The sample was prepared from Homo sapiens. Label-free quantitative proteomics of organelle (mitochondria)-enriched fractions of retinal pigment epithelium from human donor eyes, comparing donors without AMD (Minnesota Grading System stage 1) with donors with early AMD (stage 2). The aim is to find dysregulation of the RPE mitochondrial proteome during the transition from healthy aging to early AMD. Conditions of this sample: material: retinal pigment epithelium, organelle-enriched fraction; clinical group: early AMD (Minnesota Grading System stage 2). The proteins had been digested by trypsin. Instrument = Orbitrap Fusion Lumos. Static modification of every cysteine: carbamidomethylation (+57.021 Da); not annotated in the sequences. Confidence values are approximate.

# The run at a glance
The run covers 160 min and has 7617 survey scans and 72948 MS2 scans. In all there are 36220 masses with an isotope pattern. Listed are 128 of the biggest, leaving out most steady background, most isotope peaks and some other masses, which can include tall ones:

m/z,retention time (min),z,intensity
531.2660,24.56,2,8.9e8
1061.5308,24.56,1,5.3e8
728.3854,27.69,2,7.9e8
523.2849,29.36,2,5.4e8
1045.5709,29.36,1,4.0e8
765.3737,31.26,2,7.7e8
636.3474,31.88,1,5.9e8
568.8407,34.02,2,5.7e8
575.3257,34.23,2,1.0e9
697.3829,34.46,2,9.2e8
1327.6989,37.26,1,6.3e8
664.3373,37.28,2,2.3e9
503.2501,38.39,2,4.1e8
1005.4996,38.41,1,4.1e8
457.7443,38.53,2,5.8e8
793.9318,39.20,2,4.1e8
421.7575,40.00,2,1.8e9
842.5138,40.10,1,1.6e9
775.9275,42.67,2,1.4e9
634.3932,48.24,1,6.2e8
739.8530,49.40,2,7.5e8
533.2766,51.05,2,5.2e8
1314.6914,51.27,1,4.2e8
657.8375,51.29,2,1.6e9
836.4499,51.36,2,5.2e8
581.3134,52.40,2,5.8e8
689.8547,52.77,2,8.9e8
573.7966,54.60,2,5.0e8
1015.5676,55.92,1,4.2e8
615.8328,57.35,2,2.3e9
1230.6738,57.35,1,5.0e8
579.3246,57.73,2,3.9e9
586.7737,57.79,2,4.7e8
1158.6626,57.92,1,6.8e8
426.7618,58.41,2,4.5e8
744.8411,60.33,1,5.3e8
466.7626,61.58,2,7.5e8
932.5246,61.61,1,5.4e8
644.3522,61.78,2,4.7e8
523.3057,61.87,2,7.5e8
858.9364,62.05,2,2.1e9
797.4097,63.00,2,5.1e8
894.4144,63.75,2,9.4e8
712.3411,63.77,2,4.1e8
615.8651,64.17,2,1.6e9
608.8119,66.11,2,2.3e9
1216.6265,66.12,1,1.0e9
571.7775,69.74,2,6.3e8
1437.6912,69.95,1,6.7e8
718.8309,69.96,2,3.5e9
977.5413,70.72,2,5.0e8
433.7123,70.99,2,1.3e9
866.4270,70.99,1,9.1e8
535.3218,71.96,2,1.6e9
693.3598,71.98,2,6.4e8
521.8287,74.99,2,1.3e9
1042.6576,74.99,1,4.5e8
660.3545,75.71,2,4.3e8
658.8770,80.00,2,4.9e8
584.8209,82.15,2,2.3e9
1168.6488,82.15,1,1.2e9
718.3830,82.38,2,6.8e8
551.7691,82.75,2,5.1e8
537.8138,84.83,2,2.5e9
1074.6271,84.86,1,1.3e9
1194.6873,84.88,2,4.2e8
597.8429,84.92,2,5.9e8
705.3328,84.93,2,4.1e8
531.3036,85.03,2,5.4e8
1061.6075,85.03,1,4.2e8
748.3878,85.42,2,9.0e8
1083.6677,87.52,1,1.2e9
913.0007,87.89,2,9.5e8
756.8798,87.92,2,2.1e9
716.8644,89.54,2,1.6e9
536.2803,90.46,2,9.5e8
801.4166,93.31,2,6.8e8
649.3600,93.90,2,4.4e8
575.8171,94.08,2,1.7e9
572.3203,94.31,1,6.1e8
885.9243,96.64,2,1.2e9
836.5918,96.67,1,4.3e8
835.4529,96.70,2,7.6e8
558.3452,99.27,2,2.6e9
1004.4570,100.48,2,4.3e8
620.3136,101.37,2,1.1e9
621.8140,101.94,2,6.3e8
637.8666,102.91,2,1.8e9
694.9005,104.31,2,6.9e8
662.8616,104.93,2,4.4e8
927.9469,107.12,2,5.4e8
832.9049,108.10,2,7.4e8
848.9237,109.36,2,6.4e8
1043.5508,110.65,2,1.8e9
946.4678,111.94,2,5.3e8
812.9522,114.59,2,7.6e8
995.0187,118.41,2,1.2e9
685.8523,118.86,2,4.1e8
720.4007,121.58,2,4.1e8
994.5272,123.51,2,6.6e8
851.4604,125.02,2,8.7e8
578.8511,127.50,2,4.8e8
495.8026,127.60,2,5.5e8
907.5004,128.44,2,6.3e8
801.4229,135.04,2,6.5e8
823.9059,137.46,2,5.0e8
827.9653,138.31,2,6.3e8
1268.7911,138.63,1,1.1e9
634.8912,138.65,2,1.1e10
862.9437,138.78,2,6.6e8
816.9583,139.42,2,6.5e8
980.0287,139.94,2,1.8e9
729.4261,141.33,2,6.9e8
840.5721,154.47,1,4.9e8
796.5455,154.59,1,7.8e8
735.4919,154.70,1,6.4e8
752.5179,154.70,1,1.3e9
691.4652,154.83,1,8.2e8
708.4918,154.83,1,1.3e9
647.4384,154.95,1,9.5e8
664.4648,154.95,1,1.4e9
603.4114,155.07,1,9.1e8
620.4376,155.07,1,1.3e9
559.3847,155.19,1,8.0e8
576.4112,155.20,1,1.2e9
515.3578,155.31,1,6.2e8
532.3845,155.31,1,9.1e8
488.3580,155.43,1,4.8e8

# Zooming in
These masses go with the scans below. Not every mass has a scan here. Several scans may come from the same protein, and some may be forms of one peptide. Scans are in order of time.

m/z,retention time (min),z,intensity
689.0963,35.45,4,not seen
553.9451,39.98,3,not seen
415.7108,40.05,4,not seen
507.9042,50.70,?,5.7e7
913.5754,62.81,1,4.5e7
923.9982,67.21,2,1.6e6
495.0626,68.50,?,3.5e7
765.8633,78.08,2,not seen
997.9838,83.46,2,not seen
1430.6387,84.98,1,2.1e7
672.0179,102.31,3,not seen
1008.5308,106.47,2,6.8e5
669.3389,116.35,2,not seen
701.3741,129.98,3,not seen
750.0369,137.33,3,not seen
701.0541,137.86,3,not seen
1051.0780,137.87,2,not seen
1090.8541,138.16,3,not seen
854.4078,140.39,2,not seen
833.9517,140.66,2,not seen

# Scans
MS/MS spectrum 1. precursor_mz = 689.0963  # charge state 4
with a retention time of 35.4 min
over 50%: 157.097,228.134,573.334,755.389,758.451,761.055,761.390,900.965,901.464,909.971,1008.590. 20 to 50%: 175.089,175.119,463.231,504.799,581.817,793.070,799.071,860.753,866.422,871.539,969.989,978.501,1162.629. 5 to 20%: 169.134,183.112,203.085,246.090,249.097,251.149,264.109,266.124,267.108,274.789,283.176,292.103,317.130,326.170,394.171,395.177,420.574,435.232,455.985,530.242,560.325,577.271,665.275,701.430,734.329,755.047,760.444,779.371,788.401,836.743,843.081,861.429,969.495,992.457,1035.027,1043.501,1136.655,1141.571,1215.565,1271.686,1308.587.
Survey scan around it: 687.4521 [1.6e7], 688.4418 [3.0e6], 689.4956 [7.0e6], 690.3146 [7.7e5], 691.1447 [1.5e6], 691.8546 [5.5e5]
Best match: GVAM[+15.9949]NPVEHPFGGGNHQHIGKPSTIR
Est. probability: 70%
Alternative assignments: GVAMNPVEHPFGGGNH[+15.9949]QHIGKPSTIR 15%; something else 15%
The peaks do not settle the modification site.
Source protein: Large ribosomal subunit protein uL2 (RPL8, P62917)
Fragment matches for the first candidate:
157.097  b2
175.119  y1
228.134  b3
283.176  int(GKP)
326.170  int(PVE)
463.231  int(PVEH)
504.799  y9++
573.334  y5
701.430  y6
758.451  y7
866.422  y24+++
871.539  y8
1008.590  y9
1035.027  y19++
1136.655  y10

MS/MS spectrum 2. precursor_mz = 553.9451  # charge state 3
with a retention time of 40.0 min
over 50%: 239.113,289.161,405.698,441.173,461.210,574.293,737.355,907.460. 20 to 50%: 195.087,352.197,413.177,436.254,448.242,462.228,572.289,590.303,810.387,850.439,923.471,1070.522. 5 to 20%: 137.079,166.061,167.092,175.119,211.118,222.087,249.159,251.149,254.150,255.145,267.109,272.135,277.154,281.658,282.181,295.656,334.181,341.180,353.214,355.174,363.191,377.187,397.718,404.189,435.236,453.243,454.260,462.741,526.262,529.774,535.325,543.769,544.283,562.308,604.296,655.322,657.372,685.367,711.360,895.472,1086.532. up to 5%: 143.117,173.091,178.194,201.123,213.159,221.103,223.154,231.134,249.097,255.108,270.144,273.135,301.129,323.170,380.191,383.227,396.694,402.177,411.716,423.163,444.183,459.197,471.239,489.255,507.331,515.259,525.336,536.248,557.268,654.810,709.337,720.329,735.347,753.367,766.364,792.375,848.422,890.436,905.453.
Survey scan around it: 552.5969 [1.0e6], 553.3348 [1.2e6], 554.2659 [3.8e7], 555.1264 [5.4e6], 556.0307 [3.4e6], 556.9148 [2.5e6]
Best match: THLTHYGIYLGDNR
Est. probability: 99%
Source protein: Lecithin retinol acyltransferase (LRAT, O95237)
Fragment matches:
175.119  y1
211.118  a2
221.103  b2-H2O
223.154  int(HL-CO)
239.113  b2
249.159  int(IY-CO)
251.149  int(HL)
272.135  y2-NH3
273.135  int(HY-CO)
277.154  int(IY)
289.161  y2
295.656  b5++
301.129  int(HY)
352.197  b3
377.187  b6++
396.694  b7-H2O++
402.177  int(THY)
404.189  y3
405.698  b7++
435.236  b4-H2O
444.183  y4-NH3
453.243  b4
459.197  int(THYG)
461.210  y4
489.255  int(HLTH)
515.259  int(LTHY)
543.769  b9++
557.268  y5-NH3
562.308  a5
572.289  b5-H2O
574.293  y5
590.303  b5
604.296  y10++
711.360  y12++
720.329  y6-NH3
737.355  y6
753.367  b6
792.375  b7-H2O
810.387  b7
850.439  y7
890.436  y8-NH3
895.472  a8
905.453  b8-H2O
907.460  y8
923.471  b8
1070.522  y9
1086.532  b9

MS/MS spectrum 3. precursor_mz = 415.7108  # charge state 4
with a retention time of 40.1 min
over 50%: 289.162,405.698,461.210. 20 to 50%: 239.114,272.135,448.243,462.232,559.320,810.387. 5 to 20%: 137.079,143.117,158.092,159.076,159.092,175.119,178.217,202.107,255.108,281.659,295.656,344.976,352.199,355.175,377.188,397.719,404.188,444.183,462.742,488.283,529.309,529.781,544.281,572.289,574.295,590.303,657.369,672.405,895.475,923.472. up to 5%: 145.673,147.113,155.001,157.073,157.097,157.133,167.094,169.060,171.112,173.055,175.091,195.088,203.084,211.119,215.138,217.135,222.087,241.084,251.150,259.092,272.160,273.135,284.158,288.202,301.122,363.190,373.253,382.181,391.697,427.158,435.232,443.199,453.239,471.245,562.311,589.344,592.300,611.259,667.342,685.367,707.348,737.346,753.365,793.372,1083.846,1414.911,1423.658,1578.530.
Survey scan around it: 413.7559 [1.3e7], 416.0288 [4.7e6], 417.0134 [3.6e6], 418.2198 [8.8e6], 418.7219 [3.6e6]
The same neutral mass as scan 2, at another charge and at about the same time. The peaks in common include scan 2's b7, b7++, b8, y1, y2, y3, y4 and y5.
Best match: THLTHYGIYLGDNR
Est. probability: 99%
Source protein: Lecithin retinol acyltransferase (LRAT, O95237)
Fragment matches:
143.117  int(GI-CO)
158.092  y1-NH3
171.112  int(GI)
173.055  int(GD)
175.119  y1
211.119  a2
215.138  int(LT)
239.114  b2
251.150  int(HL)
272.135  y2-NH3
289.162  y2
295.656  b5++
352.199  b3
377.188  b6++
404.188  y3
405.698  b7++
435.232  b4-H2O
443.199  y4-H2O
444.183  y4-NH3
461.210  y4
562.311  a5
572.289  b5-H2O
574.295  y5
590.303  b5
753.365  b6
810.387  b7
895.475  a8
923.472  b8

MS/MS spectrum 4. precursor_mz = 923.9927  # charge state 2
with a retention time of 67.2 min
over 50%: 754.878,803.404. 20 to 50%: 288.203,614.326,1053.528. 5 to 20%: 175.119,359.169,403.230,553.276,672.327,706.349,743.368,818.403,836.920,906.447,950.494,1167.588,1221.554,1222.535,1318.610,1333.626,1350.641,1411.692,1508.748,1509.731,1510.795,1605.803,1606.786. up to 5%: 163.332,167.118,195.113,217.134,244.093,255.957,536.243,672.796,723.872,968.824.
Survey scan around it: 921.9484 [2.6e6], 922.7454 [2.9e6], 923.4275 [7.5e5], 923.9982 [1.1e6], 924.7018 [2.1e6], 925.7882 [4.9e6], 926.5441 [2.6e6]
Best match: KIPPPFNPNVAGPDDIR
Est. probability: 99%
Source protein: Serine/threonine-protein kinase Sgk3 (SGK3, Q96BR1)
Fragment matches:
167.118  int(PP-CO)
175.119  y1
195.113  int(PP)
288.203  y2
359.169  int(PFN)
403.230  y3
553.276  int(PPPFN)
672.327  y6
706.349  y13++
743.368  y7
754.878  y14++
803.404  y15++
1053.528  y10
1411.692  y13
1508.748  y14
1605.803  y15

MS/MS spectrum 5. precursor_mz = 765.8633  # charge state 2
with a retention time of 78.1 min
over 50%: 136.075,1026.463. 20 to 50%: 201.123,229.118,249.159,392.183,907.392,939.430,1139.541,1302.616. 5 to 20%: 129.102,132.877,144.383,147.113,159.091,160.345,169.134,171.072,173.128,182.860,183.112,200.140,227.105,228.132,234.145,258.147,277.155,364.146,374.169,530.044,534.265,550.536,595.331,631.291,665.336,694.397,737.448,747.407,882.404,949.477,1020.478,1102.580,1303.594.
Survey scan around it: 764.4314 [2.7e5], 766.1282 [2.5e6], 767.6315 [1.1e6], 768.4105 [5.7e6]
Best match: EVYLSGSFNNWSK
Est. probability: 99%
Source protein: 5'-AMP-activated protein kinase subunit beta-1 (PRKAB1, Q9Y478)
Fragment matches:
129.102  y1-H2O
136.075  Y immonium
147.113  y1
159.091  W immonium
201.123  a2
229.118  b2
234.145  y2
249.159  int(YL-CO)
258.147  int(LSG)
277.155  int(YL)
374.169  b3-H2O
392.183  b3
534.265  y4
631.291  y5-NH3
882.404  y7
939.430  y8
1026.463  y9
1139.541  y10
1302.616  y11

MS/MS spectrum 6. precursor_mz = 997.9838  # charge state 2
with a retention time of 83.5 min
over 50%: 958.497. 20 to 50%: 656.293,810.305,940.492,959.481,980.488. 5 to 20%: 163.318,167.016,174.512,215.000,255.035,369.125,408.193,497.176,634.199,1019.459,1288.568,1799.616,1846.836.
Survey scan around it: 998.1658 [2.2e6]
Best match: none found

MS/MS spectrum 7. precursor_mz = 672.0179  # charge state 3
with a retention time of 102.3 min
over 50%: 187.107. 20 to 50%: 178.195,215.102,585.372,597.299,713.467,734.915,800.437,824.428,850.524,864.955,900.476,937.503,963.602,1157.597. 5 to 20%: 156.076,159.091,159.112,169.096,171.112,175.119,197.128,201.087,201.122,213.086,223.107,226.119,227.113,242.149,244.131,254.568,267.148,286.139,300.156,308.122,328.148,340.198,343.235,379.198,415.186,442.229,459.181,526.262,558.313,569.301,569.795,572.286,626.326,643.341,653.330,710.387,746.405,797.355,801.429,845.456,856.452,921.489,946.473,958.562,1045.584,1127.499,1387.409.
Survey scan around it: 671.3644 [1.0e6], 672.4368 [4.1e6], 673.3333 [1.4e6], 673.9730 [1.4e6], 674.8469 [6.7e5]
Best match: DVAEMYDNILHKPLSLR
Est. probability: 99%
Source protein: Serine/threonine-protein kinase Sgk3 (SGK3, Q96BR1)
Fragment matches:
175.119  y1
187.107  a2
215.102  b2
286.139  b3
300.156  int(VAE)
415.186  b4
585.372  y5
713.467  y6
734.915  y12++
800.437  y13++
850.524  y7
856.452  y14-NH3++
864.955  y14++
900.476  y15++
963.602  y8

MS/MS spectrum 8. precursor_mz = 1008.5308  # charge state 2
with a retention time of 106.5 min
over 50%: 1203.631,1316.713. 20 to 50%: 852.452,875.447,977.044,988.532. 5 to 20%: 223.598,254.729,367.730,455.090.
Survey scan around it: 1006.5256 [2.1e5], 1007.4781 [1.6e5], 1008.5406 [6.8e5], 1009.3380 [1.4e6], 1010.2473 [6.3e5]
Best match: AELGTDLLSQLSLEDQKR
Est. probability: 60%
Alternative assignments: something else 40%
Source protein: Structural maintenance of chromosomes protein 3 (SMC3, Q9UQE7), if the peptide is right
Fragment matches:
875.447  y7
988.532  y8
1203.631  y10
1316.713  y11

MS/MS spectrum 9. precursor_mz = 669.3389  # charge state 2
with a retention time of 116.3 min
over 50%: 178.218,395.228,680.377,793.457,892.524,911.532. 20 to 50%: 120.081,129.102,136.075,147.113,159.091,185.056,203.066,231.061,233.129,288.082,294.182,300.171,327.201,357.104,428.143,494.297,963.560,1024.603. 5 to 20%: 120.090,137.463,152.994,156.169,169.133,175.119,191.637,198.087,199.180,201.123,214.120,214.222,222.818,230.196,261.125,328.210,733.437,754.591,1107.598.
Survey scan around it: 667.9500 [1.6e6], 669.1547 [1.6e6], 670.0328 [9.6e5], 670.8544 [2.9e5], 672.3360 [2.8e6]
Best match: DDGSAVIWVTFK
Est. probability: 99%
Source protein: Coactosin-like protein (COTL1, Q14019)
Fragment matches:
120.081  F immonium
129.102  y1-H2O
147.113  y1
159.091  W immonium
201.123  int(VT)
203.066  a2
231.061  b2
288.082  b3
294.182  y2
300.171  int(IW)
357.104  b4-H2O
395.228  y3
428.143  b5-H2O
494.297  y4
680.377  y5
793.457  y6
892.524  y7
963.560  y8

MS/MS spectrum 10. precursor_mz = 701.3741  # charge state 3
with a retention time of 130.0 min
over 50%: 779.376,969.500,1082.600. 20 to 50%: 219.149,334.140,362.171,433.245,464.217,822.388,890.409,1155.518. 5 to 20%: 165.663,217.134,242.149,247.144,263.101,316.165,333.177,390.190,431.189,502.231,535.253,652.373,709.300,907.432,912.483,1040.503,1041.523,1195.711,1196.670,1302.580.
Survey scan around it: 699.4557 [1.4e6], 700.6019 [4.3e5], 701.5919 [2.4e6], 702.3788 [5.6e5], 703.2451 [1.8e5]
Best match: KGPNVVGPYGLLQPFADAMK
Est. probability: 90%
Source protein: NADH-ubiquinone oxidoreductase chain 1 (MT-ND1, P03886)
Fragment matches:
242.149  int(LQ)
316.165  int(PFA)
334.140  int(FAD)
390.190  y7++
431.189  int(PFAD)
464.217  y4
502.231  int(PFADA)
535.253  y5
652.373  b7
779.376  y7
890.409  y8-NH3
907.432  y8
912.483  b9
969.500  b10
1082.600  b11
Probable second peptide in the scan: VFDAFLNMMADK, 2+, precursor 701.33. Ions: b2 247.144, y3 333.177, b3 362.171, y6 709.300, y7 822.388, y10 1155.518, y11 1302.580

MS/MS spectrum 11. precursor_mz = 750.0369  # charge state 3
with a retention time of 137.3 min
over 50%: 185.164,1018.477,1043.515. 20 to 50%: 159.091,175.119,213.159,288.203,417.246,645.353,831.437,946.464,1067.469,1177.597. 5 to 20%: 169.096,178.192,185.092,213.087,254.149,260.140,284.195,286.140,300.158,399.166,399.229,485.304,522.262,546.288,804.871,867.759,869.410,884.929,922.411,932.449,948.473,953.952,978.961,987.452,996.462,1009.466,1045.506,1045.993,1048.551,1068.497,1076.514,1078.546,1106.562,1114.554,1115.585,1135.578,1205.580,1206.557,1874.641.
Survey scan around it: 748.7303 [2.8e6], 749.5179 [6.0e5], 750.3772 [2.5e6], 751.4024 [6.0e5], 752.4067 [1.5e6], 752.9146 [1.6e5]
Best match: no reliable match

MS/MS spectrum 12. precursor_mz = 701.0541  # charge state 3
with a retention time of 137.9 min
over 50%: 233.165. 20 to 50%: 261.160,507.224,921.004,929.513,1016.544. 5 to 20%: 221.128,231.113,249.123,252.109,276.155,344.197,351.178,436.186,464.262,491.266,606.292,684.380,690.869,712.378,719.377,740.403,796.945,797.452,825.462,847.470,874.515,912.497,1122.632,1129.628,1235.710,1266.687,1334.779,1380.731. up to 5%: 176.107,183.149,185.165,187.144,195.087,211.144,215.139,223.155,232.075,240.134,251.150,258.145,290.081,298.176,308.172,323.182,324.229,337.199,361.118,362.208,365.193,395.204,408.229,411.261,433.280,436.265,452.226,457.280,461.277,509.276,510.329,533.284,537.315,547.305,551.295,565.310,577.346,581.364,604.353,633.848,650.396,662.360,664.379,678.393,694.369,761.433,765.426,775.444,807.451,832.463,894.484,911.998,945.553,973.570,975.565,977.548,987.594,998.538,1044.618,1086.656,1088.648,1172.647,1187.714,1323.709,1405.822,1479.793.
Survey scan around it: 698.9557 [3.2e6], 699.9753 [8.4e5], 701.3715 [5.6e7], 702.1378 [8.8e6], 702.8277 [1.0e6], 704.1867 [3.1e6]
Best match: FIFTLVGGHISPLLVACEK
Est. probability: 99%
Source protein: 2-hydroxyacyl-CoA lyase 2 (ILVBL, A1L0T0)
Fragment matches:
183.149  int(PL-CO)
187.144  int(TL-CO)
195.087  int(GH)
211.144  int(PL)
215.139  int(TL)
221.128  int(FT-CO)
223.155  int(HI-CO)
231.113  int(FT-H2O)
232.075  int(AC)
233.165  a2
249.123  int(FT)
251.150  int(HI)
252.109  int(GGH)
258.145  y2-H2O
261.160  b2
276.155  y2
290.081  int(CE)
298.176  int(ISP)
308.172  int(GHI)
324.229  int(PLL)
344.197  int(IFT-H2O)
351.178  int(VGGH)
361.118  int(ACE)
362.208  int(IFT)
365.193  int(GGHI)
395.204  int(GHIS)
408.229  b3
411.261  int(ISPL)
436.186  y3
461.277  int(FTLV)
491.266  b4-H2O
507.224  y4
509.276  b4
604.353  b5-H2O
606.292  y5
633.848  y11++
662.360  y12++
690.869  y13++
719.377  y6
740.403  y14++
796.945  y15++
797.452  y15++ isotope
832.463  y7
847.470  y16++
911.998  y17-H2O++
921.004  y17++
929.513  y8
977.548  y18++
998.538  y9-H2O
1016.544  y9
1129.628  y10
1172.647  b11
1266.687  y11
1323.709  y12
1380.731  y13
1479.793  y14

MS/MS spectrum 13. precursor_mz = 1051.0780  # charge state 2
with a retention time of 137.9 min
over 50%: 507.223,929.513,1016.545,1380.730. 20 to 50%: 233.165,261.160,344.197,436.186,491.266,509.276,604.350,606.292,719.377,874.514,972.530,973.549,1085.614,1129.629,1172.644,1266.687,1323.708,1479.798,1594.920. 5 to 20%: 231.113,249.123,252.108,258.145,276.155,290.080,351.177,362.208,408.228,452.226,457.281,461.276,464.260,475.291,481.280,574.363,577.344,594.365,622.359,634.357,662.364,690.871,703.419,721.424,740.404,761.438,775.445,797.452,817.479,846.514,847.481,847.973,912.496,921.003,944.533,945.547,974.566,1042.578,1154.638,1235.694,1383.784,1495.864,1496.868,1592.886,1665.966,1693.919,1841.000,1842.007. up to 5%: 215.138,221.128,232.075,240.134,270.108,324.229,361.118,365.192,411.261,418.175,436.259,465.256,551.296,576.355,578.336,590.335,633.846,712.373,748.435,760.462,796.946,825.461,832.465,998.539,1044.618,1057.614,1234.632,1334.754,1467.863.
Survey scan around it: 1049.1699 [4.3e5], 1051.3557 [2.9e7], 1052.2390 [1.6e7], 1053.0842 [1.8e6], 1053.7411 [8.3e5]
The same neutral mass as scan 12, in a different charge state and at about the same time. Shared peaks include that scan's y12, y12++, y13, y13++, y14, y14++, y15++ and y17++.
Best match: FIFTLVGGHISPLLVACEK
Est. probability: 99%
Source protein: 2-hydroxyacyl-CoA lyase 2 (ILVBL, A1L0T0)
Fragment matches:
215.138  int(TL)
221.128  int(FT-CO)
231.113  int(FT-H2O)
232.075  int(AC)
233.165  a2
249.123  int(FT)
252.108  int(GGH)
258.145  y2-H2O
261.160  b2
276.155  y2
290.080  int(CE)
324.229  int(PLL)
344.197  int(IFT-H2O)
351.177  int(VGGH)
361.118  int(ACE)
362.208  int(IFT)
365.192  int(GGHI)
408.228  b3
411.261  int(ISPL)
418.175  y3-H2O
436.186  y3
461.276  int(FTLV)
475.291  int(IFTL)
481.280  a4
491.266  b4-H2O
507.223  y4
509.276  b4
594.365  a5
604.350  b5-H2O
606.292  y5
622.359  b5
633.846  y11++
662.364  y12++
690.871  y13++
703.419  b6-H2O
719.377  y6
721.424  b6
740.404  y14++
748.435  b14++
796.946  y15++
797.452  y15++ isotope
832.465  y7
921.003  y17++
929.513  y8
944.533  a9
972.530  b9
998.539  y9-H2O
1016.545  y9
1057.614  a10
1085.614  b10
1129.629  y10
1154.638  b11-H2O
1172.644  b11
1266.687  y11
1323.708  y12
1380.730  y13
1467.863  a14
1479.798  y14
1495.864  b14
1496.868  b14 isotope
1592.886  y15
1665.966  b16
1693.919  y16
1841.000  y17
1842.007  y17 isotope

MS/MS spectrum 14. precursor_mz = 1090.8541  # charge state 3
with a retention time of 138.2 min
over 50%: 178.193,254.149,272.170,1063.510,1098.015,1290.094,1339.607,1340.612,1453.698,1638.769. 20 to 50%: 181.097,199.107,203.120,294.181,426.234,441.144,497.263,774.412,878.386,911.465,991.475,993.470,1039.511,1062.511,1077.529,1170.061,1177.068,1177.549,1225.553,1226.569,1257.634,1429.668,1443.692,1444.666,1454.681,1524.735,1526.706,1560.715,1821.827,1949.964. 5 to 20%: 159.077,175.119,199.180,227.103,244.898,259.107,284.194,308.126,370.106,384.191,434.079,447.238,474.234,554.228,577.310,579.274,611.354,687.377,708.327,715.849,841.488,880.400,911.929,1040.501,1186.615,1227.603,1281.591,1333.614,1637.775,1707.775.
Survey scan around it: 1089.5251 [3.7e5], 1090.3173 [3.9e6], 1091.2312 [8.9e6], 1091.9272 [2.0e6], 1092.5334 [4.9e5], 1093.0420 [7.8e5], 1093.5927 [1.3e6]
Best match: GTLIGYSPEGTPLYNFMGDAFQHSSQSIPR
Est. probability: 99%
Source protein: Proton-coupled zinc antiporter SLC30A5 (SLC30A5, Q8TAD4)
Fragment matches:
159.077  b2
175.119  y1
254.149  b3-H2O
272.170  y2
284.194  int(LIG)
308.126  int(GYS)
426.234  int(QSIP)
447.238  y8-H2O++
687.377  y6
774.412  y7
911.465  y8
1039.511  y9
1040.501  y18-H2O++
1098.015  y19++
1177.068  y21++
1186.615  y10
1257.634  y11
1281.591  y23-NH3++
1290.094  y23++
1333.614  y24++
1429.668  y13
1560.715  y14
1707.775  y15
1821.827  y16

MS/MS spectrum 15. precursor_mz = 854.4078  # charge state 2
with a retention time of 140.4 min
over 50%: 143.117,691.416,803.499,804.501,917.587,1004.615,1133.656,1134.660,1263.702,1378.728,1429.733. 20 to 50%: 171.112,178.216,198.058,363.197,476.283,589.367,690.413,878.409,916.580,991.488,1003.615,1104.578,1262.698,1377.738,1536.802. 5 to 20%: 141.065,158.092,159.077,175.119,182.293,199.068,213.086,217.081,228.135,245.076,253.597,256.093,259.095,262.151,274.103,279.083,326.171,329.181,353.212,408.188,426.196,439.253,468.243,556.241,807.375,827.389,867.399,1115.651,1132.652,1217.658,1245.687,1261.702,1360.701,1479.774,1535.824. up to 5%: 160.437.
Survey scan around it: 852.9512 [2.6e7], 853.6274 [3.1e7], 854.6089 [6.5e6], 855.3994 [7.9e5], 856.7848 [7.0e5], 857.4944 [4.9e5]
Best match: MM[+15.9949]PDILLALTDDMGR
Est. probability: 65%
Alternative assignments: M[+15.9949]MPDILLALTDDMGR 20%
The peaks do not settle the modification site.
Source protein: Lecithin retinol acyltransferase (LRAT, O95237)
Fragment matches for the first candidate:
158.092  y1-NH3
175.119  y1
279.083  b2
807.375  y7
878.409  y8
991.488  y9
1104.578  y10
1217.658  y11
1429.733  y13

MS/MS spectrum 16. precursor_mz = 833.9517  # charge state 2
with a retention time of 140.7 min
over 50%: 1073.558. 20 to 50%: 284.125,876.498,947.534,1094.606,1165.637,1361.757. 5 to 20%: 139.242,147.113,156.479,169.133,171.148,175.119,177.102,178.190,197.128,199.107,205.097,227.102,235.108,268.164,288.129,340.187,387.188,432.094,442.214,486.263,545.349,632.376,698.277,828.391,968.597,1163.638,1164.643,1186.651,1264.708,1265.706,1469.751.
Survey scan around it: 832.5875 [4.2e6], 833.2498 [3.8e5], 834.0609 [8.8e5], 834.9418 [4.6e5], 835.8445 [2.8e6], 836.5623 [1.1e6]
Best match: GFTPVAFAMLGVTTVR
Est. probability: 99%
Source protein: Rhomboid domain-containing protein 2 (RHBDD2, Q6NTF9)
Fragment matches:
175.119  y1
177.102  a2
205.097  b2
268.164  int(PVA)
632.376  y6
876.498  y8
947.534  y9
1094.606  y10
1165.637  y11
1264.708  y12
1265.706  y12 isotope
1361.757  y13

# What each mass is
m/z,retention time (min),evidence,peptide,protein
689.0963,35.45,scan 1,GVAM[+15.9949]NPVEHPFGGGNHQHIGKPSTIR (site uncertain),RPL8
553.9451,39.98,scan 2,THLTHYGIYLGDNR,LRAT
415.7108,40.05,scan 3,THLTHYGIYLGDNR,LRAT
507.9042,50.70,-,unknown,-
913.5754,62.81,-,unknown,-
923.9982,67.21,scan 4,KIPPPFNPNVAGPDDIR,SGK3
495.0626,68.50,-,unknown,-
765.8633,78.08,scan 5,EVYLSGSFNNWSK,PRKAB1
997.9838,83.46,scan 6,unknown,-
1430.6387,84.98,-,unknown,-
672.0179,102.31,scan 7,DVAEMYDNILHKPLSLR,SGK3
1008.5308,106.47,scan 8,AELGTDLLSQLSLEDQKR (uncertain),"SMC3, if the peptide is right"
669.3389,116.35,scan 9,DDGSAVIWVTFK,COTL1
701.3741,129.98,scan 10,KGPNVVGPYGLLQPFADAMK,MT-ND1
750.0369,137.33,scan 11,unknown,-
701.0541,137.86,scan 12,FIFTLVGGHISPLLVACEK,ILVBL
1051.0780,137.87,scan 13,FIFTLVGGHISPLLVACEK,ILVBL
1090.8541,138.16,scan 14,GTLIGYSPEGTPLYNFMGDAFQHSSQSIPR,SLC30A5
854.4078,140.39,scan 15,MM[+15.9949]PDILLALTDDMGR (site uncertain),LRAT
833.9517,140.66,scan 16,GFTPVAFAMLGVTTVR,RHBDD2

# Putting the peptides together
- Scans 2, 3 and 15: 2 peptides of Lecithin retinol acyltransferase (LRAT, O95237). These scans cover residues 56-69 and 73-87 of its 230 residues.
- Scans 4 and 7: 2 peptides of Serine/threonine-protein kinase Sgk3 (SGK3, Q96BR1). These scans cover residues 365-381 and 431-447 of its 496 residues.